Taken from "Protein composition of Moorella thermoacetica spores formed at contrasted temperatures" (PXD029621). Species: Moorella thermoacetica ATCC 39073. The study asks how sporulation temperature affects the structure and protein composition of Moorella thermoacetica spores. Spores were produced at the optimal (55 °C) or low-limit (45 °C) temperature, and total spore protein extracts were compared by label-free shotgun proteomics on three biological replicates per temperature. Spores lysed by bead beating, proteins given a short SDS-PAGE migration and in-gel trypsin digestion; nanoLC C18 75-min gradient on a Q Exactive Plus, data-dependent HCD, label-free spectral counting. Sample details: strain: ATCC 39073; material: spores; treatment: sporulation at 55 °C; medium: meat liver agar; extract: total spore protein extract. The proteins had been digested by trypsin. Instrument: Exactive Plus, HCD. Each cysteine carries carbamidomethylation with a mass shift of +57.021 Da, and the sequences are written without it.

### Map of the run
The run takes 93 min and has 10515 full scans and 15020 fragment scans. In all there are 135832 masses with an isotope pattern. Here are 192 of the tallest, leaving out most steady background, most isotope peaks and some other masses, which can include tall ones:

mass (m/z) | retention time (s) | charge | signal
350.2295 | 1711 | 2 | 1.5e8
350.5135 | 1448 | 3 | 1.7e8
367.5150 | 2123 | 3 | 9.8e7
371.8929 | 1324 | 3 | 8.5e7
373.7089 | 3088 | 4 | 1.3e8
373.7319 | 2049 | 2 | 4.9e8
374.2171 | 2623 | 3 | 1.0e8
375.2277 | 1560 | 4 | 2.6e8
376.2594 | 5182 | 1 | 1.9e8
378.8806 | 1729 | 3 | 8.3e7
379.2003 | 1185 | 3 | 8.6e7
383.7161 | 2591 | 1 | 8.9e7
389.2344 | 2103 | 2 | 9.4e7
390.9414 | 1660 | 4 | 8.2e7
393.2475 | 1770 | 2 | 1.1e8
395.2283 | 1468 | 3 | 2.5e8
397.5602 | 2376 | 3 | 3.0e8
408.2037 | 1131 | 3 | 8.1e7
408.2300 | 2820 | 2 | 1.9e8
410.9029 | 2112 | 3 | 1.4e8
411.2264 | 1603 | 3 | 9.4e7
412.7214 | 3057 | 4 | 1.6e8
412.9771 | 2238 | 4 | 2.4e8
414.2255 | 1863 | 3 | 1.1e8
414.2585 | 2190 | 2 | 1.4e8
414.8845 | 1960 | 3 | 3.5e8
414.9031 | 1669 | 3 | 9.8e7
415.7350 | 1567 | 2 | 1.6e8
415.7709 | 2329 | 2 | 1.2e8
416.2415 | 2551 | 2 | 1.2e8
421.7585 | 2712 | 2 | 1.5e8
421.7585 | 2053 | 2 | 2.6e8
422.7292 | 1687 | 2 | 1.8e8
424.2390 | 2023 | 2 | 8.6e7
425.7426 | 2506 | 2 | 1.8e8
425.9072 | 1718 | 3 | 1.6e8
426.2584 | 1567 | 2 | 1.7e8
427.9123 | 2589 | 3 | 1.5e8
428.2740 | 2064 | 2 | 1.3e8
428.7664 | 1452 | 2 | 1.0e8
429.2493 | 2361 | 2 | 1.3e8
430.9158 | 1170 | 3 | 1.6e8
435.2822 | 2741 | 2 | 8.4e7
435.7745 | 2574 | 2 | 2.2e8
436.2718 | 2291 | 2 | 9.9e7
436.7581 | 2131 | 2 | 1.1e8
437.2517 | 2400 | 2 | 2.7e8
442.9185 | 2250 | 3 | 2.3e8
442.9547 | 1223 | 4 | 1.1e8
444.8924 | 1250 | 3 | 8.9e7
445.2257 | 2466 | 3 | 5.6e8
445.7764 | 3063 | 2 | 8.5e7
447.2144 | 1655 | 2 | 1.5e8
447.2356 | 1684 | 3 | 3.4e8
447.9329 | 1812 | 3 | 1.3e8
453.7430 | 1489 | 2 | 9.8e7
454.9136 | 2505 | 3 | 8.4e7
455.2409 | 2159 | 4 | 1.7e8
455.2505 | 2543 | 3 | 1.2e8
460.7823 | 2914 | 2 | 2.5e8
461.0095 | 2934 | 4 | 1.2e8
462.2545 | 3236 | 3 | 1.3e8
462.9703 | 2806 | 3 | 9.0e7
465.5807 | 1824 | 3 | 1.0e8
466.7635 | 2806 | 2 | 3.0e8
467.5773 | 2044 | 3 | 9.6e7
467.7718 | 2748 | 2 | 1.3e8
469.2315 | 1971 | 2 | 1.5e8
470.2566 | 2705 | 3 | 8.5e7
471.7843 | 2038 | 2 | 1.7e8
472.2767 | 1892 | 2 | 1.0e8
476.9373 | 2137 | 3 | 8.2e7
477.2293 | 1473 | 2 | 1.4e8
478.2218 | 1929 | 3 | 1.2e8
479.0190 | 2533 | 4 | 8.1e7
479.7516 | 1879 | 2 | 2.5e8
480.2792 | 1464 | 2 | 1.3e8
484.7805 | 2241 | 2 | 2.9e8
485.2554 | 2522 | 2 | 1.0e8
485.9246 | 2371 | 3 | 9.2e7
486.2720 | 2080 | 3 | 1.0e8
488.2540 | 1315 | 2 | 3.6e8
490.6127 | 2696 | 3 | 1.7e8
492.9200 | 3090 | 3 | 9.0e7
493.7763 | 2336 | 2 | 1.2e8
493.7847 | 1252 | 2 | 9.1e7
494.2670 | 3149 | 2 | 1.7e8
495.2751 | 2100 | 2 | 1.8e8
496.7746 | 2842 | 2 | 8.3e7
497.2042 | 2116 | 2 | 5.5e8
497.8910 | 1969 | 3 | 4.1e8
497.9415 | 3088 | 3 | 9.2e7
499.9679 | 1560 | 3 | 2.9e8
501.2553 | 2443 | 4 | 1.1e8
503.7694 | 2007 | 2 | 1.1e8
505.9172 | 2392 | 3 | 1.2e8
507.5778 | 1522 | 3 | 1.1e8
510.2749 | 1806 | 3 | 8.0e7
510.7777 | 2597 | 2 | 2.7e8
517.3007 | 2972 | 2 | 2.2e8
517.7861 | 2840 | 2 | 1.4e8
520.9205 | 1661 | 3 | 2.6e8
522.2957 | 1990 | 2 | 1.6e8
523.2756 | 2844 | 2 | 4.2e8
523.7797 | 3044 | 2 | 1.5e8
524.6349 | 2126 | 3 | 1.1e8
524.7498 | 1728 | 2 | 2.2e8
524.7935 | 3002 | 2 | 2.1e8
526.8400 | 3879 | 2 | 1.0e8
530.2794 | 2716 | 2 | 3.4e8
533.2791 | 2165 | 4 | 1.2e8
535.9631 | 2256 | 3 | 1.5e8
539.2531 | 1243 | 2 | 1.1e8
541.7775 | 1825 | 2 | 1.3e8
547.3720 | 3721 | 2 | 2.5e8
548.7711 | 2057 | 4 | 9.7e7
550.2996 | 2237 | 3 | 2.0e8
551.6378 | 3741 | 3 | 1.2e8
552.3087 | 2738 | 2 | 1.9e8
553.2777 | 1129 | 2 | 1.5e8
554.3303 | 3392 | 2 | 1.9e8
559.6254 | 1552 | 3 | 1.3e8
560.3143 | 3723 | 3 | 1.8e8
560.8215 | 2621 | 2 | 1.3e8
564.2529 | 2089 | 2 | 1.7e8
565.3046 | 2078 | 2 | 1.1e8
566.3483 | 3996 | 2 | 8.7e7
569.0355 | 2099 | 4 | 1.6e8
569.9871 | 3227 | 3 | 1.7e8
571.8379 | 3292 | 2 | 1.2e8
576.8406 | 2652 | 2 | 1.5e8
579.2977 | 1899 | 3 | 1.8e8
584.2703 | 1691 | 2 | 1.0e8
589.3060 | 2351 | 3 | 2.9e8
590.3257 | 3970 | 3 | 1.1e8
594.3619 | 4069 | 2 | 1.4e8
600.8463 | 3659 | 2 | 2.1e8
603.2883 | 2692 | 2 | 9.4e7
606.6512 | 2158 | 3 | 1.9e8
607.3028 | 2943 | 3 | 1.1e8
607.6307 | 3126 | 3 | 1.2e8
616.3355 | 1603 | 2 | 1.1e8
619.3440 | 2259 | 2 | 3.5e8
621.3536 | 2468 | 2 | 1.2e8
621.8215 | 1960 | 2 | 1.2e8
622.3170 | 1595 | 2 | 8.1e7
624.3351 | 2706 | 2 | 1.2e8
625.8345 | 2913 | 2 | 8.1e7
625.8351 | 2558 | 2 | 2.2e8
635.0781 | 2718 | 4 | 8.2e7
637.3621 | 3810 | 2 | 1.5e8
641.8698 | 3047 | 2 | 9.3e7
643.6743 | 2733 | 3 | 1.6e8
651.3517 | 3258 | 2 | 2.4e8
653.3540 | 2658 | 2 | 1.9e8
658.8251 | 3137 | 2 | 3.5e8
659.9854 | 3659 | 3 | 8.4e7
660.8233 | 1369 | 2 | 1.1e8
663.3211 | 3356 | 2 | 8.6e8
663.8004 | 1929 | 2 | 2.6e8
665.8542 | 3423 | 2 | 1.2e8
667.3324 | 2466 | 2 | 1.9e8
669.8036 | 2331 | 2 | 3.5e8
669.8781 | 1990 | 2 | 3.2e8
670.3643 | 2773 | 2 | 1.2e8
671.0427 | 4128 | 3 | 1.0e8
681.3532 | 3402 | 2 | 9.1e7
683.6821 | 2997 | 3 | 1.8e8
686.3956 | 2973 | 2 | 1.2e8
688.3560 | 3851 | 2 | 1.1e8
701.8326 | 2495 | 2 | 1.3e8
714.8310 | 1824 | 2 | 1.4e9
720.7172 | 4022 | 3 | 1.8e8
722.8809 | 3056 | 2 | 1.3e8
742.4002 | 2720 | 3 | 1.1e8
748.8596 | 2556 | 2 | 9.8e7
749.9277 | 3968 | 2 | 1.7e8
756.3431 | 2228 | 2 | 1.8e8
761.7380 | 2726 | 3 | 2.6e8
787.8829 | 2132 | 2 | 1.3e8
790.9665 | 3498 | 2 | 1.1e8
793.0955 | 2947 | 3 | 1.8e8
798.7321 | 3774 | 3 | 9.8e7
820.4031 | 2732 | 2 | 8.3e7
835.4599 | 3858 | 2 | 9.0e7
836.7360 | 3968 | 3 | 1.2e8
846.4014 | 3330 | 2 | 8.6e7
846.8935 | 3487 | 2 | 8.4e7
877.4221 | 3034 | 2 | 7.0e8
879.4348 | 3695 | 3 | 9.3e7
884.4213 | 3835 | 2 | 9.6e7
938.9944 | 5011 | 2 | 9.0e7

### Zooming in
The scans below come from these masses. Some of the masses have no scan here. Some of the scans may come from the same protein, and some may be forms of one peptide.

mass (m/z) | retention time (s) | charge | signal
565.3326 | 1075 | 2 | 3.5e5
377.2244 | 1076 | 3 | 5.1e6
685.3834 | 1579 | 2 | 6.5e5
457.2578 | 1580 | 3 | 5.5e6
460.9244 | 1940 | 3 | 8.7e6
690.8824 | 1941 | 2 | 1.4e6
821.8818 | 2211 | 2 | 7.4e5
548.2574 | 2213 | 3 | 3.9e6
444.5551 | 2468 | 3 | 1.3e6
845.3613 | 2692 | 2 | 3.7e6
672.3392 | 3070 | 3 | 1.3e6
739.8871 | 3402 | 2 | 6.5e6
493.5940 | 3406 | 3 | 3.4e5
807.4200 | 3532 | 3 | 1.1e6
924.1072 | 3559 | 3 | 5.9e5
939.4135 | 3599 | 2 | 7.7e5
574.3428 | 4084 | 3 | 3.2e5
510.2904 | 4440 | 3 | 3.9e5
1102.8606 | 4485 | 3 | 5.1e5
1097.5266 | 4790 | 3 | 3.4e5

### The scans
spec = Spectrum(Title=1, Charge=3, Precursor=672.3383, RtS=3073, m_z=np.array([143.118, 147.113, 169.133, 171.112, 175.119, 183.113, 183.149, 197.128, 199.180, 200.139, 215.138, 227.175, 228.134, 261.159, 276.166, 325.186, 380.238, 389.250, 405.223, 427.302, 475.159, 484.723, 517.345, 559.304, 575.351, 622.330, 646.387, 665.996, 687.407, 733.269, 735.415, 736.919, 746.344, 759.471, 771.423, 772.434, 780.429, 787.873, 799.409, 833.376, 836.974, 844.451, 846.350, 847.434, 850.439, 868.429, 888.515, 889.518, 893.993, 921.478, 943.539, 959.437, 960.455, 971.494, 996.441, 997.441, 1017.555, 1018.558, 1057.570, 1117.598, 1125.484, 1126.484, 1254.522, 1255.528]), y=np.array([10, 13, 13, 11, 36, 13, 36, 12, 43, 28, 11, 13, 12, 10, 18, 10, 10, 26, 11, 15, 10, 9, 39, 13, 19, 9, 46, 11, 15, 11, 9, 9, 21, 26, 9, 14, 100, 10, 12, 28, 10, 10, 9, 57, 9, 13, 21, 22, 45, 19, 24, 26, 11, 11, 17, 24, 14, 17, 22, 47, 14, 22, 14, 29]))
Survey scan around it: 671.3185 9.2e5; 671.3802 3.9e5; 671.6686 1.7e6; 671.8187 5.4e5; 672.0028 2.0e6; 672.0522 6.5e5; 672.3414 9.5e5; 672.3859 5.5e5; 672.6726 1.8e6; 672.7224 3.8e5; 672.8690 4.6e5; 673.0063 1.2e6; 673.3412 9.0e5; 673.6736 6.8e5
Peptide candidates: {"FTRPEDSYEELEKLTR with an M+2 precursor": "99%"}
Source protein: Serine--tRNA ligase (serS, Q2RMH8)
Peak annotations: 646.387 = y5, 517.345 = y4, 175.119 = y1, 1255.528 = b10 13C, 833.376 = b7, 759.471 = y6, 389.250 = y3, 997.441 = b8 13C, 889.518 = y7 13C, 1126.484 = b9 13C, 746.344 = b6, 888.515 = y7, 276.166 = y2, 996.441 = b8, 1018.558 = y8 13C, 1254.522 = b10, 1017.555 = y8, 1125.484 = b9, 405.223 = b3, 665.996 = precursor-NH3 3+, 380.238 = y6 2+

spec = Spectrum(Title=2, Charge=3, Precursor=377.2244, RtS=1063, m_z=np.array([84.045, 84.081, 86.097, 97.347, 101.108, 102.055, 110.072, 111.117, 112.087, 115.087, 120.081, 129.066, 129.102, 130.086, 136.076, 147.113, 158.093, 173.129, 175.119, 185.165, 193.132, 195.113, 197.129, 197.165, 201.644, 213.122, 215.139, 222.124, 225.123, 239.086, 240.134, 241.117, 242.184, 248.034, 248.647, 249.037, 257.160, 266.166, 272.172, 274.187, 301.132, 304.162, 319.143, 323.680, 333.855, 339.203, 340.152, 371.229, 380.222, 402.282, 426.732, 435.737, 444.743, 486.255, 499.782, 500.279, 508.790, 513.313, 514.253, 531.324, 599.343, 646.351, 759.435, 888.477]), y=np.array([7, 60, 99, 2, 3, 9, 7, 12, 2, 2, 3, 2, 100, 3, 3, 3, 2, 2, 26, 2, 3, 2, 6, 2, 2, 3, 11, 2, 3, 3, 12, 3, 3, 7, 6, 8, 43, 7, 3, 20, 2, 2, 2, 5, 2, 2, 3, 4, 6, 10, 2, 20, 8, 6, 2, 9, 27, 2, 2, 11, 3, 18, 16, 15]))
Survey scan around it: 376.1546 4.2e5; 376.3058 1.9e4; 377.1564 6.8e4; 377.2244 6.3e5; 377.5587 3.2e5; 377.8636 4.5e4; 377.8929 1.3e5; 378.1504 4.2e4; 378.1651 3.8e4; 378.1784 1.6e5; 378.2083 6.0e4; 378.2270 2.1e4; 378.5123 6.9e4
Peptide candidates: {"IKELDEKVR": "99%"}
Source protein: Serine--tRNA ligase (serS, Q2RMH8)
Peak annotations: 86.097 = immonium L/I, 84.081 = immonium K-NH3, 257.160 = y2-NH3, 508.790 = y8 2+, 175.119 = y1, 274.187 = y2, 435.737 = y7-H2O 2+, 646.351 = y5, 759.435 = y6, 888.477 = y7, 531.324 = y4, 402.282 = y3, 500.279 = y8-NH3 2+, 102.055 = immonium E, 444.743 = y7 2+, 266.166 = y4 2+, 84.045 = immonium E-H2O, 486.255 = int. KELD, 380.222 = y6 2+, 323.680 = y5 2+, 371.229 = b3, 101.108 = immonium K, 599.343 = b5, 242.184 = b2, 193.132 = y3-NH3 2+, 499.782 = y8-H2O 2+, 513.313 = y4-H2O, 112.087 = immonium R-NH3, 201.644 = y3 2+, 158.093 = y1-NH3

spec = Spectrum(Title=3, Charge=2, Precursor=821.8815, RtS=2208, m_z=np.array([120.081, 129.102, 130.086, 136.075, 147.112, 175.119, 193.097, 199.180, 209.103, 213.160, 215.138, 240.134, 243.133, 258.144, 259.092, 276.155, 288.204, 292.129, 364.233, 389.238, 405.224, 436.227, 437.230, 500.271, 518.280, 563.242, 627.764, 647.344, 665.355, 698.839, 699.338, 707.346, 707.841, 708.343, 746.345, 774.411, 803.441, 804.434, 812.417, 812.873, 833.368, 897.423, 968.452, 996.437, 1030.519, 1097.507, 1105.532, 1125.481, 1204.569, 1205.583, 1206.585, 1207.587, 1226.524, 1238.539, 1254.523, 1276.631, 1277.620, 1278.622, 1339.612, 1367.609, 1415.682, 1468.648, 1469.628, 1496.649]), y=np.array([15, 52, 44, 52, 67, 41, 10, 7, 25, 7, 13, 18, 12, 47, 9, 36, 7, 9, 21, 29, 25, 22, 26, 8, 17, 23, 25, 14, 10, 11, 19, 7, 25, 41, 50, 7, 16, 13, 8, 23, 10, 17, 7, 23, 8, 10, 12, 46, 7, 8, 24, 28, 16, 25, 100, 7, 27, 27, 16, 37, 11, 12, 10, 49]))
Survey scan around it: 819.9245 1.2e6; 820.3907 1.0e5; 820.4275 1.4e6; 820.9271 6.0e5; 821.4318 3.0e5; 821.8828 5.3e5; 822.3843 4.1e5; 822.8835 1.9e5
Peptide candidates: {"FTRPEDSYEELEK": "99%"}
Source protein: Serine--tRNA ligase (serS, Q2RMH8)
Peak annotations: 1254.523 = b10, 147.112 = y1, 129.102 = y1-H2O, 136.075 = immonium Y, 746.345 = b6, 1496.649 = b12, 258.144 = y2-H2O, 1125.481 = b9, 130.086 = y1-NH3, 1367.609 = b11, 276.155 = y2, 389.238 = y3, 627.764 = b10 2+, 405.224 = b3, 1238.539 = y10, 812.873 = precursor-H2O 2+, 563.242 = b9 2+, 996.437 = b8, 518.280 = y4, 897.423 = y7, 1339.612 = a11, 1226.524 = a10, 120.081 = immonium F, 215.138 = int. EL-CO, 1468.648 = a12, 243.133 = int. EL, 259.092 = int. EE, 500.271 = y4-H2O

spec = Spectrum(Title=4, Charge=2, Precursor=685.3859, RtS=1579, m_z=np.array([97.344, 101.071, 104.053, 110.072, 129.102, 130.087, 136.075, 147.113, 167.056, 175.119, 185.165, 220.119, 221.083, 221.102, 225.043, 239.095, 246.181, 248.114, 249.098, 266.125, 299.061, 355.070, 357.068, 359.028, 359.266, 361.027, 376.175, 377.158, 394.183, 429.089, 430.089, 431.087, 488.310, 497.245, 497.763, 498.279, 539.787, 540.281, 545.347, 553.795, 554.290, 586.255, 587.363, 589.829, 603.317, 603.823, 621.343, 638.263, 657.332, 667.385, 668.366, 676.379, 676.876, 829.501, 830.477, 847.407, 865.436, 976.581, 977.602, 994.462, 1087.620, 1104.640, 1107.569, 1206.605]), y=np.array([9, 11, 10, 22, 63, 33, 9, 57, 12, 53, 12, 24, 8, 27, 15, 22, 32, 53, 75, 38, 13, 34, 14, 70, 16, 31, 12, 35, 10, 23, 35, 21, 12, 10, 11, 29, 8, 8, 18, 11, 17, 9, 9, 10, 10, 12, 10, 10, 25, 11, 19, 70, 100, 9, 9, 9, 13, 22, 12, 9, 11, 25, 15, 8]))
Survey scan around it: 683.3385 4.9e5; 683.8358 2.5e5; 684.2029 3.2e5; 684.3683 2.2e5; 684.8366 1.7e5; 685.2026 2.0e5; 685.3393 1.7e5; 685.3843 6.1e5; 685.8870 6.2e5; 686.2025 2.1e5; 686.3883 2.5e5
Peptide candidates: {"QHQFNKVELVK": "99%"}
Source protein: Serine--tRNA ligase (serS, Q2RMH8)
Peak annotations: 676.876 = precursor-NH3 2+, 249.098 = b2-NH3, 676.379 = precursor-H2O 2+, 129.102 = y1-H2O, 147.113 = y1, 248.114 = b2-H2O, 266.125 = b2, 377.158 = b3-NH3, 130.087 = y1-NH3, 246.181 = y2, 1104.640 = y9, 110.072 = immonium H, 976.581 = y8, 359.266 = y3, 1107.569 = b9-NH3, 865.436 = b7-NH3, 603.823 = b10-NH3 2+, 488.310 = y4, 376.175 = b3-H2O, 101.071 = a1, 1087.620 = y9-NH3, 553.795 = b9-H2O 2+, 394.183 = b3, 497.245 = b8-H2O 2+, 638.263 = b5-NH3

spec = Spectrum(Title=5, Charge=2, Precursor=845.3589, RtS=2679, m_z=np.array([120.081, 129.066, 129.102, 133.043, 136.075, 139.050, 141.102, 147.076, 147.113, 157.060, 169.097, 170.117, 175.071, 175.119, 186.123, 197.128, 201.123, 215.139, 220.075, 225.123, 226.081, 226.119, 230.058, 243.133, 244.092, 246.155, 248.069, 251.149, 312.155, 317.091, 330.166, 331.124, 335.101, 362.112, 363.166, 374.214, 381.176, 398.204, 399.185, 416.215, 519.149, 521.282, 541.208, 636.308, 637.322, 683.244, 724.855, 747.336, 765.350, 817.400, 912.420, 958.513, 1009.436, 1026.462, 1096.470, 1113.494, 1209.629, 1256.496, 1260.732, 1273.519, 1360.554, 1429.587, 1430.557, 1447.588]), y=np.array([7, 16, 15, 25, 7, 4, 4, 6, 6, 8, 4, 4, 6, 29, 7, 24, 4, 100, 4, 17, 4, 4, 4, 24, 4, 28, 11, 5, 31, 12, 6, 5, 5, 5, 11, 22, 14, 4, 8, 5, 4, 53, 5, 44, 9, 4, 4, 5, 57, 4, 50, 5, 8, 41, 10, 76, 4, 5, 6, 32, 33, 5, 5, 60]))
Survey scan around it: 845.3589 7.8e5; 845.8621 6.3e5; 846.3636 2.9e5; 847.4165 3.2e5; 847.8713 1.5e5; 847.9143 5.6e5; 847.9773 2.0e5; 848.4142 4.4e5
Peptide candidates: {"EISSCSNFEDFQAR": "99%"}
Source protein: Serine--tRNA ligase (serS, Q2RMH8)
Peak annotations: 215.139 = a2, 1113.494 = y9, 1447.588 = y12, 765.350 = y6, 521.282 = y4, 912.420 = y7, 636.308 = y5, 1026.462 = y8, 1360.554 = y11, 1273.519 = y10, 312.155 = b3-H2O, 175.119 = y1, 246.155 = y2, 133.043 = immonium C(cam), 243.133 = b2, 374.214 = y3, 225.123 = b2-H2O, 317.091 = int. SSC-H2O, 248.069 = int. SC, 1096.470 = y9-NH3, 399.185 = b4-H2O, 1009.436 = y8-NH3, 157.060 = int. SS-H2O, 120.081 = immonium F, 147.076 = int. SS-CO, 175.071 = int. SS, 330.166 = b3, 335.101 = int. SSC, 747.336 = y6-H2O, 1430.557 = y12-NH3, 1256.496 = y10-NH3, 362.112 = int. CSN, 1429.587 = y12-H2O, 220.075 = int. SC-CO, 230.058 = int. SC-H2O, 201.123 = int. IS

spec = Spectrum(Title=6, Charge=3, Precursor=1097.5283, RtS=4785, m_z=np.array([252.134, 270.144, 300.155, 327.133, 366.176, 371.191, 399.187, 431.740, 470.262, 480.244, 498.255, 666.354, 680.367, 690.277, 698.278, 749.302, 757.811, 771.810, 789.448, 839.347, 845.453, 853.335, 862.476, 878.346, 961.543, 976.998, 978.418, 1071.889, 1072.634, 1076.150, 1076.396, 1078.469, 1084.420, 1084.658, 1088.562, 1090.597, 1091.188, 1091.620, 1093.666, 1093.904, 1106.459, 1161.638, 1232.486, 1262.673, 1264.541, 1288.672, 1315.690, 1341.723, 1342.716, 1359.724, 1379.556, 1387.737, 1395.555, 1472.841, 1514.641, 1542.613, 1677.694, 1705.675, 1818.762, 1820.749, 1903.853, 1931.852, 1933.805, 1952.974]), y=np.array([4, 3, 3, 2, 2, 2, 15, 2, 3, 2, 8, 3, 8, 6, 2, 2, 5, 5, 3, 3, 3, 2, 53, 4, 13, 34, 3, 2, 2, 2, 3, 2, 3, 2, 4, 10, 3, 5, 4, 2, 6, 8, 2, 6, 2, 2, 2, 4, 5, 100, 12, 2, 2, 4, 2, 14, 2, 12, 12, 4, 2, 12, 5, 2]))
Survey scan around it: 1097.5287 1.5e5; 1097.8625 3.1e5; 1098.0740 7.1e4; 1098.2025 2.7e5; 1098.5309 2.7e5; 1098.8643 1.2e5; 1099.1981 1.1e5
Peptide candidates: {"FAEDMFHVEGTDYYLIPTAEVPVTNLYR": "99%"}
Source protein: Serine--tRNA ligase (serS, Q2RMH8)
Peak annotations: 1359.724 = y12, 862.476 = y7, 399.187 = int. PTAE, 1542.613 = b13, 961.543 = y8, 1931.852 = b16, 1818.762 = b15, 1379.556 = b12, 1705.675 = b14, 1090.597 = y9, 498.255 = int. PTAEV, 1161.638 = y10, 680.367 = y12 2+, 690.277 = b12 2+, 1262.673 = y11, 1106.459 = b9, 1342.716 = y12-H2O 13C, 771.810 = b13 2+, 1341.723 = y12-H2O, 878.346 = b7, 252.134 = int. PTA-H2O, 666.354 = y5, 270.144 = int. PTA, 300.155 = int. AEV, 845.453 = y7-NH3, 853.335 = b14 2+, 327.133 = int. YY, 1903.853 = a16, 366.176 = int. HVE, 1078.469 = a9, 1677.694 = a14, 1264.541 = b11, 431.740 = y7 2+

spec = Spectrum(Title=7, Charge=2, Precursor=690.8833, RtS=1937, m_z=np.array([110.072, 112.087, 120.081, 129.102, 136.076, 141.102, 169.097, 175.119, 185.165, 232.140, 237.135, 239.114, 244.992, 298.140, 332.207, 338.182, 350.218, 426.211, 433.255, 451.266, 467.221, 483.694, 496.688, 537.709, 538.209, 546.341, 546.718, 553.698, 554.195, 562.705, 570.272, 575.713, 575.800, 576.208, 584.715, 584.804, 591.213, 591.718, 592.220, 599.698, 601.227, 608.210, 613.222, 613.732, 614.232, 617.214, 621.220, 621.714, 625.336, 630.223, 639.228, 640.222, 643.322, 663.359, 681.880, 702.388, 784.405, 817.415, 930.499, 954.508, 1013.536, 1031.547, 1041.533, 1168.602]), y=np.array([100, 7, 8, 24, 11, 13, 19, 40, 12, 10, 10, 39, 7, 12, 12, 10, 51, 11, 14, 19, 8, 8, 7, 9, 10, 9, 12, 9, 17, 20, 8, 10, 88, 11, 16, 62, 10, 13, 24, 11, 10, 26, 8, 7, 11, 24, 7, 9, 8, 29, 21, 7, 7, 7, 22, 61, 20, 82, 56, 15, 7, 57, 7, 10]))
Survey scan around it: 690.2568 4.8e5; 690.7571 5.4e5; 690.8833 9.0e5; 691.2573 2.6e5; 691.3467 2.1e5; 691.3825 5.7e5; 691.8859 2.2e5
Peptide candidates: {"LVHTLN(deam)GSGVAVGR": "99%"}
Source protein: Serine--tRNA ligase (serS, Q2RMH8)
Peak annotations: 110.072 = immonium H, 575.800 = y12-H2O 2+, 817.415 = y9, 584.804 = y12 2+, 702.388 = y8, 1031.547 = y11, 930.499 = y10, 350.218 = b3, 175.119 = y1, 239.114 = int. HT, 681.880 = precursor-H2O 2+, 451.266 = b4, 433.255 = b4-H2O, 332.207 = b3-H2O, 185.165 = a2, 338.182 = int. VHT, 237.135 = int. VH, 1168.602 = y12, 232.140 = y2, 546.341 = b5-H2O, 467.221 = int. HTLN(deam), 625.336 = y13-H2O 2+, 112.087 = immonium R-NH3, 1013.536 = y11-H2O

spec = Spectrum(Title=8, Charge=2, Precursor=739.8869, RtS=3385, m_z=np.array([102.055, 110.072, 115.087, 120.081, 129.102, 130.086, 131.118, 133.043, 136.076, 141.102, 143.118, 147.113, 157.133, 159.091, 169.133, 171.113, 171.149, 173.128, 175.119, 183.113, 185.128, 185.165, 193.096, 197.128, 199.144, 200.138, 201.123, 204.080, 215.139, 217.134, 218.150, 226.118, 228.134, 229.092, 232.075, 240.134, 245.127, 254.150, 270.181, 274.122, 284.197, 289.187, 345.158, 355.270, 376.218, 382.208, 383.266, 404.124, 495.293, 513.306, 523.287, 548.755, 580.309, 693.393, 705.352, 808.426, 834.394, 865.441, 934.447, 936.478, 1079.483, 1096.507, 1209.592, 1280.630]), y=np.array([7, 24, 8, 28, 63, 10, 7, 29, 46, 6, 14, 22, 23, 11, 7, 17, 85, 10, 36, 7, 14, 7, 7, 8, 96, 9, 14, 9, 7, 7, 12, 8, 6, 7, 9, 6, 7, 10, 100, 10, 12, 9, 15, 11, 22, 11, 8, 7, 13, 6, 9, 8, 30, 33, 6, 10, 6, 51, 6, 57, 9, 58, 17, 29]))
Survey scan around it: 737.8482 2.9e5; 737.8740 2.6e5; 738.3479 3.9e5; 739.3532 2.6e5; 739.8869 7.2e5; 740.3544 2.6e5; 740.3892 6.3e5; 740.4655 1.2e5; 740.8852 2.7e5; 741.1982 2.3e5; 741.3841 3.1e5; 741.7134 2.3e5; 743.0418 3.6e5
Peptide candidates: {"VVALCAGDLGFSAAK": "99%"}
Source protein: Serine--tRNA ligase (serS, Q2RMH8)
Peak annotations: 270.181 = b3, 199.144 = b2, 171.149 = a2, 129.102 = y1-H2O, 1096.507 = y11, 936.478 = y10, 865.441 = y9, 693.393 = y7, 580.309 = y6, 1280.630 = y13, 133.043 = immonium C(cam), 120.081 = immonium F, 157.133 = int. AL-CO, 147.113 = y1, 376.218 = y4, 1209.592 = y12, 171.113 = int. VA, 345.158 = int. ALC, 201.123 = y2-NH3, 143.118 = int. VA-CO, 185.128 = int. AL, 218.150 = y2, 284.197 = int. VAL, 355.270 = a4, 130.086 = y1-NH3, 274.122 = int. LC, 808.426 = y8, 232.075 = int. CA, 200.138 = y2-H2O, 523.287 = y5, 289.187 = y3, 1079.483 = y11-NH3, 204.080 = int. CA-CO, 383.266 = b4, 548.755 = y11 2+, 404.124 = int. CAGD

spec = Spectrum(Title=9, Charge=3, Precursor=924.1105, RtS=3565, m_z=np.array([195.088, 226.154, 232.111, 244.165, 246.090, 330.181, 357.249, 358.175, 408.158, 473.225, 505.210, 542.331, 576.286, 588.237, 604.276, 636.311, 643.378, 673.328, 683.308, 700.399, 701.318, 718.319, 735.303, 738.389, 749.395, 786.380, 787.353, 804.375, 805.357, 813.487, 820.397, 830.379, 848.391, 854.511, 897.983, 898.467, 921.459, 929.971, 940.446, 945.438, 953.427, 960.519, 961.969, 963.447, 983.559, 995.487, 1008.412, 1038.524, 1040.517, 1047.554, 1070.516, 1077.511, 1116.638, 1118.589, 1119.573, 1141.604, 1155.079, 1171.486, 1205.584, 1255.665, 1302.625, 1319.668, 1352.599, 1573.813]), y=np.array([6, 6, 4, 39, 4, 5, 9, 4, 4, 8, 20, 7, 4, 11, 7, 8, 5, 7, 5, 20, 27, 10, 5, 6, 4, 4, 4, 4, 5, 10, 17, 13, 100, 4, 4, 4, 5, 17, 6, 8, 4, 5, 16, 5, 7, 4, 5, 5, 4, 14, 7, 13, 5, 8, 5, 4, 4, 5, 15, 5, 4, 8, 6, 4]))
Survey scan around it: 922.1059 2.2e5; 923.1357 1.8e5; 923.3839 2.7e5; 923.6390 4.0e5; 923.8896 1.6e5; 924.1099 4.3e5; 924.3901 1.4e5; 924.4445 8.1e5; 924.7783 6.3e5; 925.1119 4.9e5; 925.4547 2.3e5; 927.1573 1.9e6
Peptide candidates: {"HGYTEIFPPYM(ox)VNSASM(ox)LGTGQLPK": "99%"}
Source protein: Serine--tRNA ligase (serS, Q2RMH8)
Peak annotations: 848.391 = b7, 244.165 = y2, 701.318 = b6, 700.399 = y7, 505.210 = int. PPYM(ox), 929.971 = y18-CH4SO 2+, 820.397 = a7, 961.969 = y18 2+, 1205.584 = b10, 1047.554 = y10, 830.379 = b7-H2O, 588.237 = b5, 813.487 = y8, 718.319 = int. PPYM(ox)VN, 357.249 = y3, 1319.668 = y13, 945.438 = b8, 473.225 = b8 2+, 1118.589 = y11, 604.276 = int. PPYM(ox)V, 673.328 = a6, 542.331 = y5, 983.559 = y10-CH4SO, 226.154 = y2-H2O, 1352.599 = b11, 195.088 = b2, 643.378 = y6, 683.308 = b6-H2O, 960.519 = y9, 1255.665 = y13-CH4SO, 358.175 = int. PPY, 408.158 = int. PYM(ox), 1302.625 = y13-NH3

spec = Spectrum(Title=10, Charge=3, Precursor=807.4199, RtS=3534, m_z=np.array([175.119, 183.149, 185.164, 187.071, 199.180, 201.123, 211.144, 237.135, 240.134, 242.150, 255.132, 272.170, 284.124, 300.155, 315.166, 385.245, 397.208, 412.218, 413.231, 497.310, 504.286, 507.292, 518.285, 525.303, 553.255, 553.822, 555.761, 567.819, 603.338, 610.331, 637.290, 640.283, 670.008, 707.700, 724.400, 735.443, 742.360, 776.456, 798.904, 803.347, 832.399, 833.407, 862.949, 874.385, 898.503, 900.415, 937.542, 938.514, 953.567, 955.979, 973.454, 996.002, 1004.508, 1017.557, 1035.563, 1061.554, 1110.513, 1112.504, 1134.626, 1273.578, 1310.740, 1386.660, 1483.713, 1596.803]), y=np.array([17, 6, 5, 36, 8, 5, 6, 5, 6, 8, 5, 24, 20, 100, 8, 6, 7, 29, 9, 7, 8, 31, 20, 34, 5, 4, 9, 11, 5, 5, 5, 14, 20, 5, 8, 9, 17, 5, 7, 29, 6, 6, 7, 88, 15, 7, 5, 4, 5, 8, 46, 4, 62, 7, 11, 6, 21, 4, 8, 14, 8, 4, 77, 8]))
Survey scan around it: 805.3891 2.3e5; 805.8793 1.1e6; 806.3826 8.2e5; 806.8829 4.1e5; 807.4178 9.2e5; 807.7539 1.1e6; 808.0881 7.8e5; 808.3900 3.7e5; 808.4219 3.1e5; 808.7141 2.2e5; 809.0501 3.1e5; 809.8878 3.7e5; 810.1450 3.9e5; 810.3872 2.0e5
Peptide candidates: {"GEILPGEKLPIYHVAYSACFR": "99%"}
Source protein: Serine--tRNA ligase (serS, Q2RMH8)
Peak annotations: 300.155 = b3, 874.385 = y7, 1483.713 = y12, 1004.508 = y17 2+, 973.454 = y8, 187.071 = b2, 525.303 = int. PGEKL, 803.347 = y6, 412.218 = int. PGEK, 1110.513 = y9, 284.124 = int. PGE, 742.360 = y12 2+, 175.119 = y1, 640.283 = y5, 1273.578 = y10, 555.761 = y9 2+, 1596.803 = y13, 315.166 = int. GEK, 955.979 = y16 2+, 724.400 = b13 2+, 1310.740 = b12, 798.904 = y13 2+, 1017.557 = b10-NH3, 397.208 = int. LPGE, 862.949 = y14 2+, 211.144 = int. LP, 183.149 = int. LP-CO, 707.700 = y18 3+, 553.255 = y4, 610.331 = int. PIYHV, 237.135 = int. HV, 637.290 = y10 2+, 937.542 = b9, 996.002 = y17-NH3 2+, 1386.660 = y11

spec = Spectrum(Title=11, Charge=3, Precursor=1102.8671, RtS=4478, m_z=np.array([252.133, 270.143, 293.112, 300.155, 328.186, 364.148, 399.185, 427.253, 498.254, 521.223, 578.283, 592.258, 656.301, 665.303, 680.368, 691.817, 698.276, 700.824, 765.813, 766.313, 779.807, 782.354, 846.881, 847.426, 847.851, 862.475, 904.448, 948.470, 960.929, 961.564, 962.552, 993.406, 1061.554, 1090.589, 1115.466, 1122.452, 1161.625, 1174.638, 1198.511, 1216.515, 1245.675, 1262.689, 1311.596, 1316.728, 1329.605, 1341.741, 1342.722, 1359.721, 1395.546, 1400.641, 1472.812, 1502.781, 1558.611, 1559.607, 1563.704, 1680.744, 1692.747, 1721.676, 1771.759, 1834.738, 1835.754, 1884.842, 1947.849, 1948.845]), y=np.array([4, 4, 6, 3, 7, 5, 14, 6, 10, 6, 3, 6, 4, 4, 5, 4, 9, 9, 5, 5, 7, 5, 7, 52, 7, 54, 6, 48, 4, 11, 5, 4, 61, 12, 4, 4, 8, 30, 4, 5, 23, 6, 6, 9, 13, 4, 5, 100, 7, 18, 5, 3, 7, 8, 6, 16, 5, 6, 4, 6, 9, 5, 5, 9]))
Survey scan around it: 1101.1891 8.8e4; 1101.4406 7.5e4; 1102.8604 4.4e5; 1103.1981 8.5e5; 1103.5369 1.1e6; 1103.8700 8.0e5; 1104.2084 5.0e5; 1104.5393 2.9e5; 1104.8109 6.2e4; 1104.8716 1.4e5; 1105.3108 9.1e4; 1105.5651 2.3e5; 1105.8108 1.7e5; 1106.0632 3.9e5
Compared with scan 6, this peptide measures about 16.02 Da heavier. The peaks in common include that scan's y7, y9, y10, y11, y12 and y12 2+. Moved by the same mass, divided by the ion's charge: that scan's b9 to 1122.452, b12 to 1395.546, b12 2+ to 698.276, b13 to 1558.611, b13 2+ to 779.807.
Peptide candidates: {"FAEDM(ox)FHVEGTDYYLIPTAEVPVTNLYR": "90%"}
Source protein: Serine--tRNA ligase (serS, Q2RMH8)
Peak annotations: 1359.721 = y12, 862.475 = y7, 399.185 = int. PTAE, 1090.589 = y9, 498.254 = int. PTAEV, 1948.845 = b16 13C, 1835.754 = b15 13C, 698.276 = b12 2+, 1559.607 = b13 13C, 1161.625 = y10, 1558.611 = b13, 779.807 = b13 2+, 1395.546 = b12, 1721.676 = b14, 1834.738 = b15, 1262.689 = y11, 1947.849 = b16, 1216.515 = b11-CH4SO, 680.368 = y12 2+, 1472.812 = y13, 1122.452 = b9, 270.143 = int. PTA, 252.133 = int. PTA-H2O, 993.406 = b8, 300.155 = int. AEV

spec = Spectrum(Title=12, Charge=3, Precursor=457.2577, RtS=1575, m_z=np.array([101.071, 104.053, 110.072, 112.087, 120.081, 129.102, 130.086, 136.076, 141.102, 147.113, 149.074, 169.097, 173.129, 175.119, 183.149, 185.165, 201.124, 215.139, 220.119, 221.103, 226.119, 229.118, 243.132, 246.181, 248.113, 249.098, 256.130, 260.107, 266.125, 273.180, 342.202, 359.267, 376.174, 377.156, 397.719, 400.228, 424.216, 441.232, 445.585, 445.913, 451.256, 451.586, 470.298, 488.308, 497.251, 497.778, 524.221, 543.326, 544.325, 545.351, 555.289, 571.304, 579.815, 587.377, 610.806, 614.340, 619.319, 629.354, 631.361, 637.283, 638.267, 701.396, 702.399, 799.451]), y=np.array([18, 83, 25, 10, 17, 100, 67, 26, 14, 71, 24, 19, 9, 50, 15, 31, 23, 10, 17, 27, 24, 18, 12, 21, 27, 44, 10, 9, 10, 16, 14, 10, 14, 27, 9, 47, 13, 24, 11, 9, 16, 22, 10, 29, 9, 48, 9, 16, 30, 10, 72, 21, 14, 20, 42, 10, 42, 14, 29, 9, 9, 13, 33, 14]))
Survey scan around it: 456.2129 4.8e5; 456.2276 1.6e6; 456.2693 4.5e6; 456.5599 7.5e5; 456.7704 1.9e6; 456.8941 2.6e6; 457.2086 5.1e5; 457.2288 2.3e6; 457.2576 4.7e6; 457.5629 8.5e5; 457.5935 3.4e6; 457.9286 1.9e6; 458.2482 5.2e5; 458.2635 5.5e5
The same neutral mass as scan 4, at another charge and at about the same time. Shared peaks include scan 4's b2, y1, y2, y3 and y4.
Peptide candidates: {"QHQFNKVELVK": "99%"}
Source protein: Serine--tRNA ligase (serS, Q2RMH8)
Peak annotations: 129.102 = y1-H2O, 147.113 = y1, 130.086 = y1-NH3, 249.098 = b2-NH3, 488.308 = y4, 377.156 = b3-NH3, 248.113 = b2-H2O, 110.072 = immonium H, 451.586 = precursor-NH3 3+, 246.181 = y2, 587.377 = y5, 101.071 = a1, 120.081 = immonium F, 451.256 = precursor-H2O 3+, 376.174 = b3-H2O, 342.202 = int. VEL, 470.298 = y4-H2O, 359.267 = y3, 266.125 = b2, 638.267 = b5-NH3, 524.221 = b4-NH3, 637.283 = b5-H2O, 497.251 = b8-H2O 2+

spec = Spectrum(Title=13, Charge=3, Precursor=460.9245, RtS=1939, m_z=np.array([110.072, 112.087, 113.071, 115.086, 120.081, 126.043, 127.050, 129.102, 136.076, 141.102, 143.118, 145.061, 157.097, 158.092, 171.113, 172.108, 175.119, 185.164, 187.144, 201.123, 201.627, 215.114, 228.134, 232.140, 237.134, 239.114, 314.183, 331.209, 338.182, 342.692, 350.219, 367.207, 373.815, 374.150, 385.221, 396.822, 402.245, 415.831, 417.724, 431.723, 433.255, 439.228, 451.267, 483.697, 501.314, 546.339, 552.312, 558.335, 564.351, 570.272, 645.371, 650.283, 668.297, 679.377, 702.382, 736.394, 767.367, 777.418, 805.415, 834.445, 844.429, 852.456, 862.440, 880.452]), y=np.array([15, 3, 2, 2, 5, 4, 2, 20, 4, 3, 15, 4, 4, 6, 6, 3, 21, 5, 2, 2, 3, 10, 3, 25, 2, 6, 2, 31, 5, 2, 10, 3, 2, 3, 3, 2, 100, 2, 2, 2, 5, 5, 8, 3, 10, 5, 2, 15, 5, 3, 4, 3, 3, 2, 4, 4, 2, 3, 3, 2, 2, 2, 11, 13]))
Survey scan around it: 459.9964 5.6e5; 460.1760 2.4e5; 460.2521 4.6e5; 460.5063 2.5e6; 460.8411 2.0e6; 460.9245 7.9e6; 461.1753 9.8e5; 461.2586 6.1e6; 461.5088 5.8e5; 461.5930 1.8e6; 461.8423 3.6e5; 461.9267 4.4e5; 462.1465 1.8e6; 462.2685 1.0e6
Same neutral mass as scan 7, at another charge and at about the same time. Shared peaks include scan 7's b3, b4, y1, y2 and y8.
Peptide candidates: {"LVHTLN(deam)GSGVAVGR": "99%"}
Source protein: Serine--tRNA ligase (serS, Q2RMH8)
Peak annotations: 402.245 = y4, 331.209 = y3, 232.140 = y2, 175.119 = y1, 129.102 = int. GV-CO, 558.335 = y6, 143.118 = int. VA-CO, 110.072 = immonium H, 880.452 = b9, 862.440 = b9-H2O, 350.219 = b3, 215.114 = y2-NH3, 501.314 = y5, 451.267 = b4, 171.113 = int. VA, 239.114 = int. HT, 158.092 = y1-NH3, 546.339 = b5-H2O, 338.182 = int. VHT, 185.164 = a2, 433.255 = b4-H2O, 564.351 = b5, 736.394 = b7, 157.097 = int. GV, 145.061 = int. GS, 645.371 = y7, 702.382 = y8, 112.087 = immonium R-NH3, 385.221 = y4-NH3, 201.627 = y4 2+, 228.134 = int. GVA, 805.415 = b8-H2O, 314.183 = y3-NH3, 237.134 = int. VH, 127.050 = int. GS-H2O, 679.377 = b6, 852.456 = a9, 431.723 = b9-H2O 2+, 342.692 = y8-H2O 2+

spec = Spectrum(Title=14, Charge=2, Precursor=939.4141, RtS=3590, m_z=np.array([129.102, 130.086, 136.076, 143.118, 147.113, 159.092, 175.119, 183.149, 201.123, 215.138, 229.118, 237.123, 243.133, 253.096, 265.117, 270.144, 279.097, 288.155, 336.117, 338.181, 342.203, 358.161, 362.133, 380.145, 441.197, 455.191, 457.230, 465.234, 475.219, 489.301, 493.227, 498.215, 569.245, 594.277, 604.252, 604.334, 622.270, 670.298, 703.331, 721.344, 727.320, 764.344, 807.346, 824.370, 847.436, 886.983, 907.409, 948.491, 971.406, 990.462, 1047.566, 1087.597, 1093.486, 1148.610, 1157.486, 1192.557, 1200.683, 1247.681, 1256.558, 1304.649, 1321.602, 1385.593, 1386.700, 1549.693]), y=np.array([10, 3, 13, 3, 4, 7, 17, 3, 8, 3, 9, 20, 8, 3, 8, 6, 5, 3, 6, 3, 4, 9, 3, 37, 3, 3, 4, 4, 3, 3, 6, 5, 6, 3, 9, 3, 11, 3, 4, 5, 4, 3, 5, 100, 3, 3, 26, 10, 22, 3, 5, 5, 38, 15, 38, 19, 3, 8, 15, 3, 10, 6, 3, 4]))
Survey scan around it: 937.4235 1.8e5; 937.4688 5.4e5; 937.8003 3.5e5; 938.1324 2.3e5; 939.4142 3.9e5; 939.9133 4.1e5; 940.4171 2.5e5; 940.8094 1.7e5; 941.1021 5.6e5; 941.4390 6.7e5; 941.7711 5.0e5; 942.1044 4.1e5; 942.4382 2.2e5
Peptide candidates: {"TYDLEVWM(ox)PGTACYR": "99%"}
Source protein: Serine--tRNA ligase (serS, Q2RMH8)
Peak annotations: 824.370 = y7, 1093.486 = y9-CH4SO, 1157.486 = y9, 380.145 = b3, 907.409 = b7, 971.406 = y8, 237.123 = a2, 1192.557 = y10-CH4SO, 175.119 = y1, 1256.558 = y10, 136.076 = immonium Y, 622.270 = b5, 1321.602 = y11-CH4SO, 358.161 = int. DLE, 604.252 = b5-H2O, 229.118 = int. DL, 265.117 = b2, 201.123 = int. DL-CO, 243.133 = int. LE, 159.092 = immonium W, 1385.593 = y11, 493.227 = b4, 569.245 = y4, 498.215 = y3, 721.344 = b6, 807.346 = y13 2+, 279.097 = int. YD, 703.331 = b6-H2O, 457.230 = int. DLEV, 342.203 = int. LEV, 727.320 = y6, 465.234 = a4, 475.219 = b4-H2O, 990.462 = b8-CH4SO, 670.298 = y5, 338.181 = y2, 215.138 = int. LE-CO, 362.133 = b3-H2O, 594.277 = a5
Probable second peptide in the scan: YGDFFVTVTGCKDVIR/2 at m/z 938.97, with 336.117 = b3, 948.491 = y8, 1047.566 = y9, 1148.610 = y10, 1247.681 = y11

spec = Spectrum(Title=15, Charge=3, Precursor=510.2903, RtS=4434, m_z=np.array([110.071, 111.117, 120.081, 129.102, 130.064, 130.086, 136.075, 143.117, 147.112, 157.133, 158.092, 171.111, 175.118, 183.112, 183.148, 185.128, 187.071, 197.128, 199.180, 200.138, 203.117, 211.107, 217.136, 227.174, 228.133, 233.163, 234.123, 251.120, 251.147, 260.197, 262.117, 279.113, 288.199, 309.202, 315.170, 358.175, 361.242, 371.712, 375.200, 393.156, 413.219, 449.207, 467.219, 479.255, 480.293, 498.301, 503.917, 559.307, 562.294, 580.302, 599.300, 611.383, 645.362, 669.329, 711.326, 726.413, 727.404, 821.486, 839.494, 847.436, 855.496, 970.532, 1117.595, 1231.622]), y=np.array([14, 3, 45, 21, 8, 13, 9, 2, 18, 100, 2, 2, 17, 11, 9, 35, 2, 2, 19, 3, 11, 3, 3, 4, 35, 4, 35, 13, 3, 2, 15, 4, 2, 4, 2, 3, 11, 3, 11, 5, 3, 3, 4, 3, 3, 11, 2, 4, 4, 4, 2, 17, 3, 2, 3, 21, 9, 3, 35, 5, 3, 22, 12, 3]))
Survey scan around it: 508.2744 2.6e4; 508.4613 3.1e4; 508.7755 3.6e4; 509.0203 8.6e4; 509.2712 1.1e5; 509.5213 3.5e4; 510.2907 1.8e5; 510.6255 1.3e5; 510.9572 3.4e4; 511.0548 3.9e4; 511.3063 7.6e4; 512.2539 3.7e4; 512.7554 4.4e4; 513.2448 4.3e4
Peptide candidates: {"ALINFMLDLHTIK": "99%"}
Source protein: Serine--tRNA ligase (serS, Q2RMH8)
Peak annotations: 157.133 = a2, 120.081 = immonium F, 228.133 = int. IN, 185.128 = b2, 839.494 = y7, 234.123 = int. NF-CO, 970.532 = y8, 726.413 = y6, 129.102 = y1-H2O, 199.180 = int. LI-CO, 147.112 = y1, 611.383 = y5, 262.117 = int. NF, 110.071 = immonium H, 130.086 = y1-NH3, 251.120 = int. FM-CO, 1117.595 = y9, 361.242 = y3, 375.200 = int. INF, 498.301 = y4, 393.156 = int. NFM, 227.174 = int. LI, 279.113 = int. FM, 559.307 = y9 2+, 467.219 = int. DLHT, 479.255 = int. LDLH, 821.486 = y7-H2O, 200.138 = int. IN-CO, 480.293 = y4-H2O, 251.147 = int. LH, 260.197 = y2

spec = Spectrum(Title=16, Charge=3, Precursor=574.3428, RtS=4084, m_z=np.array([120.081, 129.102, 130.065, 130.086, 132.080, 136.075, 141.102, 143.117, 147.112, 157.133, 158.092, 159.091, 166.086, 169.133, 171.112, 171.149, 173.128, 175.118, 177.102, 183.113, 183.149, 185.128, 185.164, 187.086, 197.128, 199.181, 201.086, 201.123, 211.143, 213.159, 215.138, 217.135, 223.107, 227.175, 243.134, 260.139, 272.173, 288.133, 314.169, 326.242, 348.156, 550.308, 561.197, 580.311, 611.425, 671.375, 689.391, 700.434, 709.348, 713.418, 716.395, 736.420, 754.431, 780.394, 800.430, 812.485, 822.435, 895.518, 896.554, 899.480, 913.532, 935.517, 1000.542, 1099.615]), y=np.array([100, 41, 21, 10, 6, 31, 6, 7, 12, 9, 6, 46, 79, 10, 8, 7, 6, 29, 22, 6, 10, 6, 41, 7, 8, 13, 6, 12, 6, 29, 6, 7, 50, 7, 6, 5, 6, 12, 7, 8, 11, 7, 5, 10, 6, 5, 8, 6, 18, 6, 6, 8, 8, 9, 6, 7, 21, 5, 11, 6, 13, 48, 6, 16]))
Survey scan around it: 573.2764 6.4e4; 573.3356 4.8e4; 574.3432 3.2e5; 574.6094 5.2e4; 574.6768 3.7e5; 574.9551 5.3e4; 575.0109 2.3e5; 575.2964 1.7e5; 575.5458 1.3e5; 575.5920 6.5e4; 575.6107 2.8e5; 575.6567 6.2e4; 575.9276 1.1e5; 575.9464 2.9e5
Peptide candidates: none found

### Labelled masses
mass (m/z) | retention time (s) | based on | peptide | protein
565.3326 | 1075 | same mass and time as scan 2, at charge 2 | IKELDEKVR | serS
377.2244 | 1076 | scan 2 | IKELDEKVR | serS
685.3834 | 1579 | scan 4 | QHQFNKVELVK | serS
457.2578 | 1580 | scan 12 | QHQFNKVELVK | serS
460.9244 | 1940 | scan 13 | LVHTLN(deam)GSGVAVGR | serS
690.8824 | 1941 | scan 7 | LVHTLN(deam)GSGVAVGR | serS
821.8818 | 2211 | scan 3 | FTRPEDSYEELEK | serS
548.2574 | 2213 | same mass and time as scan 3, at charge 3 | FTRPEDSYEELEK | serS
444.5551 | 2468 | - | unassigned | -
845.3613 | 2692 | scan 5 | EISSCSNFEDFQAR | serS
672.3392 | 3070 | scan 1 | FTRPEDSYEELEKLTR with an M+2 precursor | serS
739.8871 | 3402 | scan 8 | VVALCAGDLGFSAAK | serS
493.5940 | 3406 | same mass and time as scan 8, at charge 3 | VVALCAGDLGFSAAK | serS
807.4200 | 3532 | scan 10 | GEILPGEKLPIYHVAYSACFR | serS
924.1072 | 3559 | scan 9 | HGYTEIFPPYM(ox)VNSASM(ox)LGTGQLPK | serS
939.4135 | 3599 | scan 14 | TYDLEVWM(ox)PGTACYR | serS
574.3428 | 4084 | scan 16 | unassigned | -
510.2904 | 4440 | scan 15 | ALINFMLDLHTIK | serS
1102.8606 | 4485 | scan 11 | FAEDM(ox)FHVEGTDYYLIPTAEVPVTNLYR | serS
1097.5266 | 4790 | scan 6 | FAEDMFHVEGTDYYLIPTAEVPVTNLYR | serS

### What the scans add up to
- Scans 1, 2, 3, 4, 5, 6, 7, 8, 9, 10, 11, 12, 13, 14 and 15: 12 peptides of Serine--tRNA ligase (serS, Q2RMH8). These scans cover residues 82-90, 175-261, 277-303, 318-361 and 377-390 of its 427 residues.